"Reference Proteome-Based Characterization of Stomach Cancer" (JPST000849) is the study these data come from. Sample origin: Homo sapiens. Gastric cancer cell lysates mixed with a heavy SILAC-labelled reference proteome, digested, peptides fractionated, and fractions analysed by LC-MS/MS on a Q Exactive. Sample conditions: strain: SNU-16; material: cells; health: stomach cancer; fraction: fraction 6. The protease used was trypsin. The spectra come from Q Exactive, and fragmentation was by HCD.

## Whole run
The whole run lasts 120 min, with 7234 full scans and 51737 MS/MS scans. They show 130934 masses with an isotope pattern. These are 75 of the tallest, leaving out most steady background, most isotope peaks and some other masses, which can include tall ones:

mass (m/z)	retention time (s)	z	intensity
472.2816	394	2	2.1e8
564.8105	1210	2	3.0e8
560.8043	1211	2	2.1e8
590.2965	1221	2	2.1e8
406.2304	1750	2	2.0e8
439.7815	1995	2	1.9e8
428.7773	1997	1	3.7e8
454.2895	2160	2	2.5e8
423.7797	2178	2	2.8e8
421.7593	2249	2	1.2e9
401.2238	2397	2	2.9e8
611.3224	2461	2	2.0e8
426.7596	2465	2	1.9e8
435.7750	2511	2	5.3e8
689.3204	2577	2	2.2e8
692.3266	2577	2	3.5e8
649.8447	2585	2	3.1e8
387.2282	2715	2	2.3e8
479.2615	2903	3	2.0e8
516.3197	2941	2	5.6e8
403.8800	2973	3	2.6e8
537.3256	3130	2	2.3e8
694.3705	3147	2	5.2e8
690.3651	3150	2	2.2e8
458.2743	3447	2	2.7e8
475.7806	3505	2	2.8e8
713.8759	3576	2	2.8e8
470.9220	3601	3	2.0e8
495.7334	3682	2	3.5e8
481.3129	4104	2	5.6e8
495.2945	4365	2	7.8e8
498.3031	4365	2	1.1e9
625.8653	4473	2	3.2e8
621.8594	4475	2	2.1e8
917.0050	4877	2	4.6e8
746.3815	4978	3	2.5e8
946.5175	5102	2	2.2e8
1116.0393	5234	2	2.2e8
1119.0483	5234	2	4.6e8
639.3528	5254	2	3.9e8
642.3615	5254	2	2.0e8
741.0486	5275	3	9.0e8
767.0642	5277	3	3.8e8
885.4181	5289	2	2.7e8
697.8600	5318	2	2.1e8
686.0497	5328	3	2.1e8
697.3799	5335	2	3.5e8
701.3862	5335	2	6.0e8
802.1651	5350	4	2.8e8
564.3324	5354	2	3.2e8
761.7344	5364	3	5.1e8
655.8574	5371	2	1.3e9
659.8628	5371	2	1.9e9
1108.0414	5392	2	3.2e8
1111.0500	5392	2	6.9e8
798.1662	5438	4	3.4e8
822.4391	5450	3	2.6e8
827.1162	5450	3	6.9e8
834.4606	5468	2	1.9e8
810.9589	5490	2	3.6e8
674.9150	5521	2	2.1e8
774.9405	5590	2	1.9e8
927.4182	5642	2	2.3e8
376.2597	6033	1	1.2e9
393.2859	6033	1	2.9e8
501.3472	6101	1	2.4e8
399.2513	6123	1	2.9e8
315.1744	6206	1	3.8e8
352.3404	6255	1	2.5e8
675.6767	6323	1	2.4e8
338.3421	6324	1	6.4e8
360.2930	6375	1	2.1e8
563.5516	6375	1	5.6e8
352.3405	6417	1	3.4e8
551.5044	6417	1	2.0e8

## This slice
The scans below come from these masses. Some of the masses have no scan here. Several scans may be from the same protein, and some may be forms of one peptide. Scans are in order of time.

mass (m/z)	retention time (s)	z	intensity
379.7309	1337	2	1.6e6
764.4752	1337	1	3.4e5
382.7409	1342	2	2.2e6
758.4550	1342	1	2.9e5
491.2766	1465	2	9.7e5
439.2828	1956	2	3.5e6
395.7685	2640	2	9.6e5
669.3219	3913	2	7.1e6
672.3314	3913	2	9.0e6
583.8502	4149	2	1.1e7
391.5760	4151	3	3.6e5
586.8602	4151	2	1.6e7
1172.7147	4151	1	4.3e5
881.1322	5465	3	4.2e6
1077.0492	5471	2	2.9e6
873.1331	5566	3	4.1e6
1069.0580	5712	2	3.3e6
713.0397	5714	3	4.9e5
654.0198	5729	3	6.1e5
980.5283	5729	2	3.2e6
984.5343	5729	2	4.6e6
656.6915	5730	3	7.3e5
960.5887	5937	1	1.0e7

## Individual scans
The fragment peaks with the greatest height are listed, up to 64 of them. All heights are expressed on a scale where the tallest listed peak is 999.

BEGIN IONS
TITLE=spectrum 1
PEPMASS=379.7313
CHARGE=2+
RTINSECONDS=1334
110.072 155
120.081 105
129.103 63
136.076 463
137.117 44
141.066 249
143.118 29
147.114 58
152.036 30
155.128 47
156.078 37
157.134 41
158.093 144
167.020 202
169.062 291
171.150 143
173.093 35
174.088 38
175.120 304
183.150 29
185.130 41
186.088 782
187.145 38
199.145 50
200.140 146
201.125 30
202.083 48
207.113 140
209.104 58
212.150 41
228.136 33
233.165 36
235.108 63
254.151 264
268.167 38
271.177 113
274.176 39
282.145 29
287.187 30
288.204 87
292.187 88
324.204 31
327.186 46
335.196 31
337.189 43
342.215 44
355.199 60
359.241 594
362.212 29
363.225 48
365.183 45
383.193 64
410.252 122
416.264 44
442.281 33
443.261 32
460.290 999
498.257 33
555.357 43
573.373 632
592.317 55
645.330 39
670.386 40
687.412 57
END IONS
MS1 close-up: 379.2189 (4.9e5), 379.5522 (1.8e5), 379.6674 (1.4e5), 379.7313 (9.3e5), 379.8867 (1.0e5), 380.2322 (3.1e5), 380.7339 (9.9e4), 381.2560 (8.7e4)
Hits:
#1 ANITAIR 95%
Source protein: T-complex protein 1 subunit gamma (CCT3, P49368) (or a close relative)
Peak labels: 175.120 is y1, 288.204 is y2, 359.241 is y3, 460.290 is y4, 573.373 is y5, 287.187 is y5++, 687.412 is y6, 186.088 is b2, 342.215 is y3-NH3, 442.281 is y4-H2O, 443.261 is y4-NH3, 670.386 is y6-NH3, 169.062 is b2-NH3, 282.145 is b3-NH3, 383.193 is b4-NH3, 158.093 is a2, 271.177 is a3, 157.134 is internal-AI-CO, 173.093 is internal-TA, 185.130 is internal-AI, 200.140 is internal-NI-CO, 228.136 is internal-NI

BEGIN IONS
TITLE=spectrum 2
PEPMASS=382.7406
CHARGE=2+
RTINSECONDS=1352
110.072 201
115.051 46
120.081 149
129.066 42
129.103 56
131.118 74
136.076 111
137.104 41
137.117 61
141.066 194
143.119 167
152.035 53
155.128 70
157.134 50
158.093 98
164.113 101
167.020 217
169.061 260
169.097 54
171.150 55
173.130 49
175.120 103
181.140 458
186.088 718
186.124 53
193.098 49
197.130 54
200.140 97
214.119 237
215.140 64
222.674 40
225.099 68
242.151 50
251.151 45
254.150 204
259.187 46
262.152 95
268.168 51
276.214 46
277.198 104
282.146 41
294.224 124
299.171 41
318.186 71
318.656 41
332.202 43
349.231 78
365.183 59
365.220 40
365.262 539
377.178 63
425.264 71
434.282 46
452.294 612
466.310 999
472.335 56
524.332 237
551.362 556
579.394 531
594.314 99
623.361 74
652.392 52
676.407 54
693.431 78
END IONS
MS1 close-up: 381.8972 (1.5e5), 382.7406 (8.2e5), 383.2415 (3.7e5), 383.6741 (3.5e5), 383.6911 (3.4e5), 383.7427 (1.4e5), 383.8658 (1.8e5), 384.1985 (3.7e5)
Compared with scan 1, this peptide measures about 6.02 Da heavier. Shared peaks include scan 1's b2. Moved by the same mass: scan 1's y1 to 181.140, y2 to 294.224, y3 to 365.262, y4 to 466.310, y5 to 579.394.
Hits:
#1 ANITAIR[+6.0201] 98%
Source protein: T-complex protein 1 subunit gamma (CCT3, P49368) (or a close relative)
Peak labels: 181.140 is y1, 294.224 is y2, 365.262 is y3, 466.310 is y4, 579.394 is y5, 693.431 is y6, 186.088 is b2, 299.171 is b3, 164.113 is y1-NH3, 276.214 is y2-H2O, 277.198 is y2-NH3, 676.407 is y6-NH3, 169.061 is b2-NH3, 282.146 is b3-NH3, 158.093 is a2, 197.130 is internal-IT-H2O, 215.140 is internal-IT

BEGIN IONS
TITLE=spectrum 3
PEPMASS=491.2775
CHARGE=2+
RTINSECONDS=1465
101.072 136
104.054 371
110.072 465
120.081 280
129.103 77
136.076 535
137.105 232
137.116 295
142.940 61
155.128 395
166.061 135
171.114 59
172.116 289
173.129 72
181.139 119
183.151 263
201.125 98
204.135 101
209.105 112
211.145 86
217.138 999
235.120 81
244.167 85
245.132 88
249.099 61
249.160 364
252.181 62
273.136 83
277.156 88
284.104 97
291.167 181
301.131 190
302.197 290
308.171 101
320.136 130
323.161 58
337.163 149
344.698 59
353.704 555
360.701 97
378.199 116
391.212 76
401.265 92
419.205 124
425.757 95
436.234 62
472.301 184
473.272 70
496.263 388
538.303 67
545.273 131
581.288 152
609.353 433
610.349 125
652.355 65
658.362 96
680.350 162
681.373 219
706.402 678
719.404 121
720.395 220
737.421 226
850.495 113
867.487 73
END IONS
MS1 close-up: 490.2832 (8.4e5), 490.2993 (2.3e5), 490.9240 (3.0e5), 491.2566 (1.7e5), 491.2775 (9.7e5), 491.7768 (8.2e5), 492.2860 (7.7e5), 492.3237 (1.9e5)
Hits:
#1 MIQHAVFK[+8.0142] 99%
Source protein: Signal recognition particle subunit SRP54 (SRP54, P61011)
Peak labels: 155.128 is y1, 302.197 is y2, 401.265 is y3, 472.301 is y4, 609.353 is y5, 737.421 is y6, 850.495 is y7, 425.757 is y7++, 245.132 is b2, 581.288 is b5, 680.350 is b6, 137.116 is y1-H2O, 720.395 is y6-NH3, 360.701 is y6-NH3++, 217.138 is a2, 308.171 is internal-HAV, 337.163 is internal-QHA, 436.234 is internal-QHAV, 101.072 is imm. Q, 104.054 is imm. M, 110.072 is imm. H, 120.081 is imm. F

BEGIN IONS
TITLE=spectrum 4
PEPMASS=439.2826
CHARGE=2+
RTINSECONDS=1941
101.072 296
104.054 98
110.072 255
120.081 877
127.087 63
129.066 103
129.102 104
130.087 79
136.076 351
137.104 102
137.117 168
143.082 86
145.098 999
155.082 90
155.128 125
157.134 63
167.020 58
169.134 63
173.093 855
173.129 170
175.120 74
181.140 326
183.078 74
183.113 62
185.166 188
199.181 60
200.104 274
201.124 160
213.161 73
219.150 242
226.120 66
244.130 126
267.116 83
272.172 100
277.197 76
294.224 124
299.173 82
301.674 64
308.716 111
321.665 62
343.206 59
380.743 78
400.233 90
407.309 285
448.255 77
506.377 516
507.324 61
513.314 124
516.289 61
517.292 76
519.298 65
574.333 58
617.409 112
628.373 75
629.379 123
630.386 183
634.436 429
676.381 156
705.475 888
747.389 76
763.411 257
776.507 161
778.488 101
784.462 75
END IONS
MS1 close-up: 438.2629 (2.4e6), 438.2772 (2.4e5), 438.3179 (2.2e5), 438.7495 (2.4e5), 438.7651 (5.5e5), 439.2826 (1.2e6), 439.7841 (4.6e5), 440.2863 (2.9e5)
Hits:
#1 TAAQVLIR[+6.0201] 99%
Source protein: Aldo-keto reductase family 1 member B10 (AKR1B10, O60218)
Peak labels: 181.140 is y1, 294.224 is y2, 407.309 is y3, 506.377 is y4, 634.436 is y5, 705.475 is y6, 776.507 is y7, 173.093 is b2, 244.130 is b3, 277.197 is y2-NH3, 617.409 is y5-NH3, 155.082 is b2-H2O, 226.120 is b3-H2O, 145.098 is a2, 143.082 is internal-AA, 185.166 is internal-VL-CO, 200.104 is internal-AQ, 213.161 is internal-VL, 299.173 is internal-AQV, 101.072 is imm. Q

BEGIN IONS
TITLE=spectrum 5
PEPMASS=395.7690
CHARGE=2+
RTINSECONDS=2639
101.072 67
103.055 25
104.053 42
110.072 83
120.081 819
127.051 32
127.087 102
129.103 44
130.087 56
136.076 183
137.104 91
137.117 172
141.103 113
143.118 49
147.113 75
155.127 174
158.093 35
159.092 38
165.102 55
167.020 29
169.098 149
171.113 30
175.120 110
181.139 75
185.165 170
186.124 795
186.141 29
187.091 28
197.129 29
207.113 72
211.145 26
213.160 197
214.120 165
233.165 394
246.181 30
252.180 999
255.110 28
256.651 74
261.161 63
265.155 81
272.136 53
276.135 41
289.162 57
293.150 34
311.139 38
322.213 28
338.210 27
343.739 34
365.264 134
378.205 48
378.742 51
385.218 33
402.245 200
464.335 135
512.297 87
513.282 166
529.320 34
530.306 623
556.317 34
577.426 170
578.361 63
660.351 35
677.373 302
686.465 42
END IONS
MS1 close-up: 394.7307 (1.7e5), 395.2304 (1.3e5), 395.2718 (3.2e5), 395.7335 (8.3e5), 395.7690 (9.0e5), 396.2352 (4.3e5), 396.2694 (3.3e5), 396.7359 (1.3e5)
Hits:
#1 NVIVIPK[+8.0142] 99%
Source protein: Aldo-keto reductase family 1 member B10 (AKR1B10, O60218)
Peak labels: 155.127 is y1, 252.180 is y2, 365.264 is y3, 464.335 is y4, 214.120 is b2, 137.117 is y1-H2O, 186.124 is a2

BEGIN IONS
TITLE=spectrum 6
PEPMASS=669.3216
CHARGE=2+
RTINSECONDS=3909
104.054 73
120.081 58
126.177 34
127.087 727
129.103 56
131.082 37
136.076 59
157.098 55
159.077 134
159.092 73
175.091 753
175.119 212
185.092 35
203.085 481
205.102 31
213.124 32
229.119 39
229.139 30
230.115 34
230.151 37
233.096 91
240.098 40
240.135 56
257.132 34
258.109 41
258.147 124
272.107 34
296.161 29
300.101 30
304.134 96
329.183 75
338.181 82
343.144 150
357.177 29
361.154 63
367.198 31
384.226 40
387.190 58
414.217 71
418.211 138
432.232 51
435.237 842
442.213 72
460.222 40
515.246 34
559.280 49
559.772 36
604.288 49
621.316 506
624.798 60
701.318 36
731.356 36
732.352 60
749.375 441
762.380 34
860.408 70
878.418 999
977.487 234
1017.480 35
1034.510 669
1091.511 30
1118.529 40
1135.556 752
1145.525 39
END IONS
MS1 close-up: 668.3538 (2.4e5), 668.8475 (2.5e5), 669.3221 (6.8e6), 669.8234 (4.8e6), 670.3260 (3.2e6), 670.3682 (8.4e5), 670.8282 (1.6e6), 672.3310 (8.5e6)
Hits:
#1 AMTGVEQWPYR 99%
Source protein: T-complex protein 1 subunit gamma (CCT3, P49368)
Peak labels: 175.119 is y1, 338.181 is y2, 435.237 is y3, 621.316 is y4, 749.375 is y5, 878.418 is y6, 977.487 is y7, 1034.510 is y8, 1135.556 is y9, 203.085 is b2, 304.134 is b3, 361.154 is b4, 460.222 is b5, 418.211 is y3-NH3, 604.288 is y4-NH3, 732.352 is y5-NH3, 860.408 is y6-H2O, 1017.480 is y8-NH3, 1118.529 is y9-NH3, 559.280 is y9-H2O++, 559.772 is y9-NH3++, 624.798 is y10-H2O++, 343.144 is b4-H2O, 442.213 is b5-H2O, 175.091 is a2, 432.232 is a5, 129.103 is internal-GV-CO, 131.082 is internal-TG-CO, 157.098 is internal-GV, 159.077 is internal-TG, 205.102 is internal-MT-CO, 229.119 is internal-VE, 230.115 is internal-EQ-CO, 233.096 is internal-MT, 240.098 is internal-EQ-H2O, 240.135 is internal-TGV-H2O, 258.109 is internal-EQ, 258.147 is internal-TGV, 357.177 is internal-VEQ, 387.190 is internal-TGVE, 104.054 is imm. M, 136.076 is imm. Y, 159.092 is imm. W

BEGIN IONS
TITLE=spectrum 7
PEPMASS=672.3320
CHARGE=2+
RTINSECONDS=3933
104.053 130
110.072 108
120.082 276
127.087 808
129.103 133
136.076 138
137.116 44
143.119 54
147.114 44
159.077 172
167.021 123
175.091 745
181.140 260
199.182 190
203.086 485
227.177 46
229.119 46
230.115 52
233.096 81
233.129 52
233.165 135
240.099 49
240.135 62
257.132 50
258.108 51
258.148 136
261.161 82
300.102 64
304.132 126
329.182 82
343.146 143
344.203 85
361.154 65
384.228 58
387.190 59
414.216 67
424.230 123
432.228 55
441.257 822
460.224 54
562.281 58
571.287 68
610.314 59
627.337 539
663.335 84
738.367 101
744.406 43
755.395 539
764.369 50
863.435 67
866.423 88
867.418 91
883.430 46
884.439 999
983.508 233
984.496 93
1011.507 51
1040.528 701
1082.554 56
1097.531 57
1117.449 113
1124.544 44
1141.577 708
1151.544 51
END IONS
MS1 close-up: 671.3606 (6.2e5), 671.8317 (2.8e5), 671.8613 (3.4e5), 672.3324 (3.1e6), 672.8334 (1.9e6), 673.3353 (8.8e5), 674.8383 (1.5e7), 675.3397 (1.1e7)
Compared with scan 6, the neutral mass is about 6.02 Da heavier. Recurring here: that scan's b2, b3, b4 and b5. Moved by the same mass: that scan's y1 to 181.140, y2 to 344.203, y3 to 441.257, y4 to 627.337, y5 to 755.395.
Hits:
#1 AMTGVEQWPYR[+6.0201] 99%
Source protein: T-complex protein 1 subunit gamma (CCT3, P49368)
Peak labels: 181.140 is y1, 344.203 is y2, 441.257 is y3, 627.337 is y4, 755.395 is y5, 884.439 is y6, 983.508 is y7, 1040.528 is y8, 1141.577 is y9, 571.287 is y9++, 203.086 is b2, 304.132 is b3, 361.154 is b4, 460.224 is b5, 424.230 is y3-NH3, 610.314 is y4-NH3, 738.367 is y5-NH3, 866.423 is y6-H2O, 867.418 is y6-NH3, 1124.544 is y9-NH3, 562.281 is y9-H2O++, 343.146 is b4-H2O, 175.091 is a2, 432.228 is a5, 159.077 is internal-TG, 229.119 is internal-VE, 230.115 is internal-EQ-CO, 233.096 is internal-MT, 240.099 is internal-EQ-H2O, 240.135 is internal-TGV-H2O, 258.108 is internal-EQ, 258.148 is internal-TGV, 387.190 is internal-TGVE, 104.053 is imm. M, 136.076 is imm. Y

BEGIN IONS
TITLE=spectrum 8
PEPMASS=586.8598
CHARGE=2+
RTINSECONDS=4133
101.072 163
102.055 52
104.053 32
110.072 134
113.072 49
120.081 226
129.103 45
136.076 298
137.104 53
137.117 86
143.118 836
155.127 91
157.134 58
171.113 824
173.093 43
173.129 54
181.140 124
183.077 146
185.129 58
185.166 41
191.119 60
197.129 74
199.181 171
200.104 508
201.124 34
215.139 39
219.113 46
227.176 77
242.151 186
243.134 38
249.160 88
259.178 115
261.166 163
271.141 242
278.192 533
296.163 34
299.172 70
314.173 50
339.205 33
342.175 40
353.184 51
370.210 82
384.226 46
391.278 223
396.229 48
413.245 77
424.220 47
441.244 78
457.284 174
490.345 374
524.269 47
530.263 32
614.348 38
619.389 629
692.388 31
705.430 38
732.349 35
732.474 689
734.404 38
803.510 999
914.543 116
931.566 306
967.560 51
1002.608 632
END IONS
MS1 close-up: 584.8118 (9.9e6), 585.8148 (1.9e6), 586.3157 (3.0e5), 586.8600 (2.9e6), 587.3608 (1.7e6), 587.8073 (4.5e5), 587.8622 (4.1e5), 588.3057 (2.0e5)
Hits:
#1 AVAQALEVIPR[+6.0201] 99%
Source protein: T-complex protein 1 subunit gamma (CCT3, P49368)
Peak labels: 181.140 is y1, 278.192 is y2, 391.278 is y3, 490.345 is y4, 619.389 is y5, 732.474 is y6, 803.510 is y7, 931.566 is y8, 1002.608 is y9, 171.113 is b2, 242.151 is b3, 370.210 is b4, 441.244 is b5, 261.166 is y2-NH3, 914.543 is y8-NH3, 457.284 is y8-H2O++, 353.184 is b4-NH3, 424.220 is b5-NH3, 143.118 is a2, 157.134 is internal-AL-CO, 185.129 is internal-AL, 200.104 is internal-AQ, 215.139 is internal-LE-CO, 243.134 is internal-LE, 271.141 is internal-AQA, 296.163 is internal-ALE-H2O, 299.172 is internal-VAQ, 314.173 is internal-ALE, 384.226 is internal-AQAL, 101.072 is imm. Q, 102.055 is imm. E

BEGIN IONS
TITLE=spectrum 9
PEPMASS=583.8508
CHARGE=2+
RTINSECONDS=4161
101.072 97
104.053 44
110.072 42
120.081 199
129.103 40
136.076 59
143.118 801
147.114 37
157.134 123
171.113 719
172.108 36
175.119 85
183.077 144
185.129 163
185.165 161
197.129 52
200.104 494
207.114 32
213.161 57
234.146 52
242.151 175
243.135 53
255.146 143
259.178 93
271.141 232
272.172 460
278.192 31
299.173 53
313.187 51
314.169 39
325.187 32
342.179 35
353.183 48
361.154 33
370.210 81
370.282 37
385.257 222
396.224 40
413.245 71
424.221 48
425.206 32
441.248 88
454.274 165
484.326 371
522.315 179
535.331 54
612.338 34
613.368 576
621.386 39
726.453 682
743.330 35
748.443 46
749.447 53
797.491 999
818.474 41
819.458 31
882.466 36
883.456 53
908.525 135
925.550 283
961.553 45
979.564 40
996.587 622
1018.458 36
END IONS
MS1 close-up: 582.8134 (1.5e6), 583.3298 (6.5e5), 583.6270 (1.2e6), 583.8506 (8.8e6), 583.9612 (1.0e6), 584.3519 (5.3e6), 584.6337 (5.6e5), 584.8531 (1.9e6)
Against scan 8, this peptide measures about 6.02 Da lighter. Recurring here: scan 8's b2, b3, b4 and b5. Shifted by that mass: that scan's y1 to 175.119, y2 to 272.172, y3 to 385.257, y4 to 484.326, y5 to 613.368.
Hits:
#1 AVAQALEVIPR 99%
Source protein: T-complex protein 1 subunit gamma (CCT3, P49368)
Peak labels: 175.119 is y1, 272.172 is y2, 385.257 is y3, 484.326 is y4, 613.368 is y5, 726.453 is y6, 797.491 is y7, 925.550 is y8, 996.587 is y9, 171.113 is b2, 242.151 is b3, 370.210 is b4, 441.248 is b5, 255.146 is y2-NH3, 908.525 is y8-NH3, 454.274 is y8-H2O++, 979.564 is y9-NH3, 353.183 is b4-NH3, 424.221 is b5-NH3, 143.118 is a2, 157.134 is internal-AL-CO, 172.108 is internal-AQ-CO, 185.129 is internal-AL, 185.165 is internal-VI-CO, 200.104 is internal-AQ, 213.161 is internal-VI, 243.135 is internal-LE, 271.141 is internal-AQA, 299.173 is internal-VAQ, 313.187 is internal-QAL, 314.169 is internal-ALE, 101.072 is imm. Q

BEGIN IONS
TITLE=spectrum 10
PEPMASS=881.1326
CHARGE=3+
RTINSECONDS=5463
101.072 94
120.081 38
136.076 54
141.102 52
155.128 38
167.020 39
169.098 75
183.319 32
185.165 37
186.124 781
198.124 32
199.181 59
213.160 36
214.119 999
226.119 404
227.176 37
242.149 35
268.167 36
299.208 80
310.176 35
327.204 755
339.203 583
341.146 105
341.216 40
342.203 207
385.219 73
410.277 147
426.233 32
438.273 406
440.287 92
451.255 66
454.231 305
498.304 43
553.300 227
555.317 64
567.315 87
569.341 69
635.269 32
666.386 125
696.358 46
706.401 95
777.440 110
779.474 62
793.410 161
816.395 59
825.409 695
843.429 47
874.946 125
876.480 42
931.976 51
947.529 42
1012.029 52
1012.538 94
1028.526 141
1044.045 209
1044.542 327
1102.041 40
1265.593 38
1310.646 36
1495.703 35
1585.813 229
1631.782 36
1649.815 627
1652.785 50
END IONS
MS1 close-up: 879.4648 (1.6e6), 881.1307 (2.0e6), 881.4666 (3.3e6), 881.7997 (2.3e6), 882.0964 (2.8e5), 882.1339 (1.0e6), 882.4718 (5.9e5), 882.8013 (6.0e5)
Hits:
#1 NVLLDPQLVPGGGASEM[+15.9949]AVAHALTEK[+8.0142] 99%
Source protein: T-complex protein 1 subunit gamma (CCT3, P49368)
Peak labels: 155.128 is y1, 385.219 is y3, 498.304 is y4, 569.341 is y5, 706.401 is y6, 777.440 is y7, 1310.646 is y12, 1649.815 is y17, 825.409 is y17++, 874.946 is y18++, 1044.045 is y21++, 214.119 is b2, 327.204 is b3, 440.287 is b4, 555.317 is b5, 1585.813 is y17-CH4SO, 1631.782 is y17-H2O, 793.410 is y17-CH4SO++, 816.395 is y17-H2O++, 310.176 is b3-NH3, 876.480 is b8-NH3, 1028.526 is b21-NH3++, 186.124 is a2, 299.208 is a3, 185.165 is internal-VL-CO, 198.124 is internal-PQ-CO, 199.181 is internal-LL-CO, 213.160 is internal-VL, 226.119 is internal-PQ, 227.176 is internal-LL, 242.149 is internal-QL, 339.203 is internal-PQL, 341.146 is internal-DPQ, 342.203 is internal-LLD, 438.273 is internal-PQLV, 454.231 is internal-LDPQ, 101.072 is imm. Q, 1044.542 is y21++ 13C

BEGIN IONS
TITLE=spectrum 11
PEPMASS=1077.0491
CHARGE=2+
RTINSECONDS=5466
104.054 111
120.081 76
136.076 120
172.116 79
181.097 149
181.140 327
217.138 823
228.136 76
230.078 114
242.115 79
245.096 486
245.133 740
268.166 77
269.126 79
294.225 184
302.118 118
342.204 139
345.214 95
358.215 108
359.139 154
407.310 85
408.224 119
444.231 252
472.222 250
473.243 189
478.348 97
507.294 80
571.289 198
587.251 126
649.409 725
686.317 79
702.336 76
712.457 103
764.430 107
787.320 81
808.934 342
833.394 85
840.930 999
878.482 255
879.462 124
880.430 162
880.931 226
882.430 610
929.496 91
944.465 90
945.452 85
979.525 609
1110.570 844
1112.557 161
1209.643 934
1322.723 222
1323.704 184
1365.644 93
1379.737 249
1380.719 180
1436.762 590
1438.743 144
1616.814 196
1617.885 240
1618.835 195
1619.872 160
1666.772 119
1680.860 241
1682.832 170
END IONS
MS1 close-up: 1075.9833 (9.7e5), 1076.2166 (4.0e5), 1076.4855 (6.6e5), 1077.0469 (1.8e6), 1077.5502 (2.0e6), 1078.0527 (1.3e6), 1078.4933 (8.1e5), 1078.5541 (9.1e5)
Hits:
#1 MLLDPM[+15.9949]GGIVMTNDGNAILR[+6.0201] 99%
Source protein: T-complex protein 1 subunit gamma (CCT3, P49368)
Peak labels: 181.140 is y1, 294.225 is y2, 407.310 is y3, 478.348 is y4, 649.409 is y6, 764.430 is y7, 878.482 is y8, 979.525 is y9, 1110.570 is y10, 1209.643 is y11, 1322.723 is y12, 1379.737 is y13, 1436.762 is y14, 1680.860 is y16, 840.930 is y16++, 245.133 is b2, 358.215 is b3, 473.243 is b4, 944.465 is b9, 808.934 is y16-CH4SO++, 217.138 is a2, 228.136 is internal-GGI, 230.078 is internal-ND, 245.096 is internal-PM[+15.9949], 302.118 is internal-PM[+15.9949]G, 342.204 is internal-LLD, 359.139 is internal-PM[+15.9949]GG, 472.222 is internal-PM[+15.9949]GGI, 571.289 is internal-PM[+15.9949]GGIV, 104.054 is imm. M

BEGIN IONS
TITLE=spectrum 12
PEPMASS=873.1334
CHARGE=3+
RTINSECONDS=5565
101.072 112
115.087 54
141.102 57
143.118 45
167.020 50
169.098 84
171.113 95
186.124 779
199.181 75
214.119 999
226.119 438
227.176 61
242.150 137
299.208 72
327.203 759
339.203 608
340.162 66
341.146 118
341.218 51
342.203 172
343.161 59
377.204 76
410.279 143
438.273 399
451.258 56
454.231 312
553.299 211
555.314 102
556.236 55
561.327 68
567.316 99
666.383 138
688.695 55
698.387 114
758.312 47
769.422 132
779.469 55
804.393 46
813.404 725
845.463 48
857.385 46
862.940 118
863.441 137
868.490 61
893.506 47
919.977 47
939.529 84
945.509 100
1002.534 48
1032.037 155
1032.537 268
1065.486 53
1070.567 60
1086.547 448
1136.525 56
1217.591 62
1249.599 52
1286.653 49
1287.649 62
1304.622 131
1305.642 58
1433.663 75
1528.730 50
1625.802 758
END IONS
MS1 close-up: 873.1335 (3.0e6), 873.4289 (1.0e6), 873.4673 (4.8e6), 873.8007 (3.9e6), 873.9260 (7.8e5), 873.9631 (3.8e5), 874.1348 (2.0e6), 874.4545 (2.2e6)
Compared with scan 10, this peptide measures about 24.00 Da lighter. Shared peaks include scan 10's b2, b3 and b5. Shifted by that mass, divided by the ion's charge: scan 10's y12 to 1286.653, y17 to 1625.802, y17++ to 813.404, y18++ to 862.940, y21++ to 1032.037.
Hits:
#1 NVLLDPQLVPGGGASEMAVAHALTEK 99%
Source protein: T-complex protein 1 subunit gamma (CCT3, P49368)
Peak labels: 377.204 is y3, 561.327 is y5, 698.387 is y6, 769.422 is y7, 868.490 is y8, 939.529 is y9, 1070.567 is y10, 1286.653 is y12, 1625.802 is y17, 813.404 is y17++, 862.940 is y18++, 1032.037 is y21++, 214.119 is b2, 327.203 is b3, 555.314 is b5, 893.506 is b8, 804.393 is y17-H2O++, 186.124 is a2, 299.208 is a3, 143.118 is internal-AV-CO, 171.113 is internal-AV, 199.181 is internal-LL-CO, 226.119 is internal-PQ, 227.176 is internal-LL, 242.150 is internal-QL, 339.203 is internal-PQL, 340.162 is internal-PGGGA, 341.146 is internal-DPQ, 341.218 is internal-QLV, 342.203 is internal-LLD, 438.273 is internal-PQLV, 454.231 is internal-LDPQ, 101.072 is imm. Q, 863.441 is y18++ 13C, 1032.537 is y21++ 13C, 1287.649 is y12 13C

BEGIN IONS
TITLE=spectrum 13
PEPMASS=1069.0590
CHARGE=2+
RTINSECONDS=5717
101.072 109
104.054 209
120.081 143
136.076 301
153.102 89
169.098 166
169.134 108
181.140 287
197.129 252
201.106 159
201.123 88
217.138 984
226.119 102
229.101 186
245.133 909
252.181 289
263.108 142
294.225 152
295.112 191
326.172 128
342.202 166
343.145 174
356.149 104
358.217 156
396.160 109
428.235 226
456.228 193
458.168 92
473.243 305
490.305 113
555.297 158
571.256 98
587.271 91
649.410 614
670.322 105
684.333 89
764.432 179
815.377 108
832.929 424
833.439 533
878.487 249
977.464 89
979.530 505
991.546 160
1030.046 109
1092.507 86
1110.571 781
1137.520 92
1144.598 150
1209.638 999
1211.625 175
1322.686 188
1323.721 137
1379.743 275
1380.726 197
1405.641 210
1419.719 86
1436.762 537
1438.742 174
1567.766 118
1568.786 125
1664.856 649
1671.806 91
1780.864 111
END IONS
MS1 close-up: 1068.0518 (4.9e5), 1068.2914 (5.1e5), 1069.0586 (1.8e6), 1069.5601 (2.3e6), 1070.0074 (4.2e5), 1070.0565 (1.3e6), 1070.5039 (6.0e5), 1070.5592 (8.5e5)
Against scan 11, this peptide measures about 15.98 Da lighter. The peaks in common include scan 11's y6, y7, y8, y9, y10, y11, y13 and y14. Moved by the same mass, divided by the ion's charge: scan 11's y16 to 1664.856, y16++ to 832.929.
Hits:
#1 MLLDPMGGIVMTNDGNAILR[+6.0201] 90%
Source protein: T-complex protein 1 subunit gamma (CCT3, P49368)
Peak labels: 181.140 is y1, 294.225 is y2, 649.410 is y6, 764.432 is y7, 878.487 is y8, 979.530 is y9, 1110.571 is y10, 1209.638 is y11, 1379.743 is y13, 1436.762 is y14, 1664.856 is y16, 832.929 is y16++, 245.133 is b2, 358.217 is b3, 473.243 is b4, 815.377 is b8, 217.138 is a2, 201.106 is internal-PM-CO, 229.101 is internal-PM, 326.172 is internal-LDP, 342.202 is internal-LLD, 343.145 is internal-PMGG, 456.228 is internal-PMGGI, 555.297 is internal-PMGGIV, 104.054 is imm. M

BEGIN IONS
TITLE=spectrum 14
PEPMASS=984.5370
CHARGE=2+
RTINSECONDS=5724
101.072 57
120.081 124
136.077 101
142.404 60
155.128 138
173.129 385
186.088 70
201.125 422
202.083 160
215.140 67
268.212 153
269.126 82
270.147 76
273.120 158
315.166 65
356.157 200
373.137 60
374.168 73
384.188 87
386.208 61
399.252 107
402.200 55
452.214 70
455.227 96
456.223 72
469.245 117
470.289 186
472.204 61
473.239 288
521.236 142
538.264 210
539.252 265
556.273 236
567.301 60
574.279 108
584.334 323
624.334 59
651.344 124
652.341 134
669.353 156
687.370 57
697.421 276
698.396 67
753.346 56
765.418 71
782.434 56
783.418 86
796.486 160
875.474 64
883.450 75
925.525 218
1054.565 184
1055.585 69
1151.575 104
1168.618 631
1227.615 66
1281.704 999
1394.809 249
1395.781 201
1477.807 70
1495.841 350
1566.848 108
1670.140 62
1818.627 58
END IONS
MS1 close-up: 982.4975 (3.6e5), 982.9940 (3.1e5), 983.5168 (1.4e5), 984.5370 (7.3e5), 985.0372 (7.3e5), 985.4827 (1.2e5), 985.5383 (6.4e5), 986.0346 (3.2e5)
Hits:
#1 SLSNATIINEEVLNAMLK[+8.0142] 99%
Source protein: Signal recognition particle subunit SRP54 (SRP54, P61011)
Peak labels: 155.128 is y1, 268.212 is y2, 399.252 is y3, 470.289 is y4, 584.334 is y5, 697.421 is y6, 796.486 is y7, 925.525 is y8, 1054.565 is y9, 1168.618 is y10, 1281.704 is y11, 1495.841 is y13, 1566.848 is y14, 201.125 is b2, 402.200 is b4, 473.239 is b5, 574.279 is b6, 687.370 is b7, 567.301 is y5-NH3, 1151.575 is y10-NH3, 1477.807 is y13-H2O, 875.474 is y16-H2O++, 270.147 is b3-H2O, 384.188 is b4-H2O, 455.227 is b5-H2O, 556.273 is b6-H2O, 669.353 is b7-H2O, 782.434 is b8-H2O, 783.418 is b8-NH3, 173.129 is a2, 186.088 is internal-NA, 202.083 is internal-SN, 215.140 is internal-TI, 273.120 is internal-SNA, 315.166 is internal-LSN, 373.137 is internal-NEE, 374.168 is internal-SNAT, 386.208 is internal-LSNA, 472.204 is internal-NEEV

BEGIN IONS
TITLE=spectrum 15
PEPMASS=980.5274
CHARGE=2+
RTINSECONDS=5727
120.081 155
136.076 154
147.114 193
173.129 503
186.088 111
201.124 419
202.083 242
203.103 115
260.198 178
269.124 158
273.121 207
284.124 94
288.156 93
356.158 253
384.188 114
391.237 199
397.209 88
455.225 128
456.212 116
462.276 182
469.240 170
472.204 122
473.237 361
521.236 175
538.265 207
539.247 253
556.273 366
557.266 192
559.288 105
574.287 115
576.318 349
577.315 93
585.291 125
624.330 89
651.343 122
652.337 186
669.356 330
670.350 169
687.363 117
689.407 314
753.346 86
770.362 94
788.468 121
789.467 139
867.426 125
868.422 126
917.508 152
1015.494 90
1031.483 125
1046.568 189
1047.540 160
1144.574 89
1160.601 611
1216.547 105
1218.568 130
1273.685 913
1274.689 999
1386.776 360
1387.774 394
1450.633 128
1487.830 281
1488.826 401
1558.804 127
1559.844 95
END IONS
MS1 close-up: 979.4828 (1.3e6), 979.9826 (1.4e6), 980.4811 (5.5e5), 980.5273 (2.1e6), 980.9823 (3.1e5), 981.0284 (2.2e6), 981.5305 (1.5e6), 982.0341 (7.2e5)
Against scan 14, the neutral mass is about 8.02 Da lighter. The peaks in common include scan 14's b2, b5, b6 and b7. Shifted by that mass: that scan's y1 to 147.114, y2 to 260.198, y3 to 391.237, y4 to 462.276, y5 to 576.318.
Hits:
#1 SLSNATIINEEVLNAMLK 99%
Source protein: Signal recognition particle subunit SRP54 (SRP54, P61011)
Peak labels: 147.114 is y1, 260.198 is y2, 391.237 is y3, 462.276 is y4, 576.318 is y5, 689.407 is y6, 788.468 is y7, 917.508 is y8, 1046.568 is y9, 1160.601 is y10, 1273.685 is y11, 1386.776 is y12, 1487.830 is y13, 201.124 is b2, 288.156 is b3, 473.237 is b5, 574.287 is b6, 687.363 is b7, 559.288 is y5-NH3, 384.188 is b4-H2O, 455.225 is b5-H2O, 456.212 is b5-NH3, 556.273 is b6-H2O, 557.266 is b6-NH3, 669.356 is b7-H2O, 670.350 is b7-NH3, 173.129 is a2, 186.088 is internal-NA, 202.083 is internal-SN, 273.121 is internal-SNA, 472.204 is internal-NEEV, 1274.689 is y11 13C, 1387.774 is y12 13C, 1488.826 is y13 13C

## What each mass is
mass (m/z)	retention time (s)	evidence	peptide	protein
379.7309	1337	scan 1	ANITAIR	CCT3 (or a close relative)
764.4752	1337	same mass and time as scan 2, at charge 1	ANITAIR[+6.0201]	CCT3 (or a close relative)
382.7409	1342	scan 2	ANITAIR[+6.0201]	CCT3 (or a close relative)
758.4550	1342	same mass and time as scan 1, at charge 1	ANITAIR	CCT3 (or a close relative)
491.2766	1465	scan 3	MIQHAVFK[+8.0142]	SRP54
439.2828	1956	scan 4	TAAQVLIR[+6.0201]	AKR1B10
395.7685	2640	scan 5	NVIVIPK[+8.0142]	AKR1B10
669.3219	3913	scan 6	AMTGVEQWPYR	CCT3
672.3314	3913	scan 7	AMTGVEQWPYR[+6.0201]	CCT3
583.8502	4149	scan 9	AVAQALEVIPR	CCT3
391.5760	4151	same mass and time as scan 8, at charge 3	AVAQALEVIPR[+6.0201]	CCT3
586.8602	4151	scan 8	AVAQALEVIPR[+6.0201]	CCT3
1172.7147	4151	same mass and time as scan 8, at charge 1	AVAQALEVIPR[+6.0201]	CCT3
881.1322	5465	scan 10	NVLLDPQLVPGGGASEM[+15.9949]AVAHALTEK[+8.0142]	CCT3
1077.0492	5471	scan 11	MLLDPM[+15.9949]GGIVMTNDGNAILR[+6.0201]	CCT3
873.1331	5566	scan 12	NVLLDPQLVPGGGASEMAVAHALTEK	CCT3
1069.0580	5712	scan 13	MLLDPMGGIVMTNDGNAILR[+6.0201]	CCT3
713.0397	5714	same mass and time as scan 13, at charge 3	MLLDPMGGIVMTNDGNAILR[+6.0201]	CCT3
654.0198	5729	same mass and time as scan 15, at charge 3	SLSNATIINEEVLNAMLK	SRP54
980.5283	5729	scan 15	SLSNATIINEEVLNAMLK	SRP54
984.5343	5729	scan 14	SLSNATIINEEVLNAMLK[+8.0142]	SRP54
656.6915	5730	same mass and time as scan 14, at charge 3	SLSNATIINEEVLNAMLK[+8.0142]	SRP54
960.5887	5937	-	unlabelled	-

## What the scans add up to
- Scans 1, 2, 6, 7, 8, 9, 10, 11, 12 and 13: 5 peptides of T-complex protein 1 subunit gamma (CCT3, P49368). These scans cover residues 49-68, 307-313, 400-425 and 428-449 of its 545 residues. 1 of the peptides could also come from a close relative.
- Scans 3, 14 and 15: 2 peptides of Signal recognition particle subunit SRP54 (SRP54, P61011). These scans cover residues 16-33 and 74-81 of its 504 residues.
- Scans 4 and 5: 2 peptides of Aldo-keto reductase family 1 member B10 (AKR1B10, O60218). These scans cover residues 244-251 and 257-263 of its 316 residues.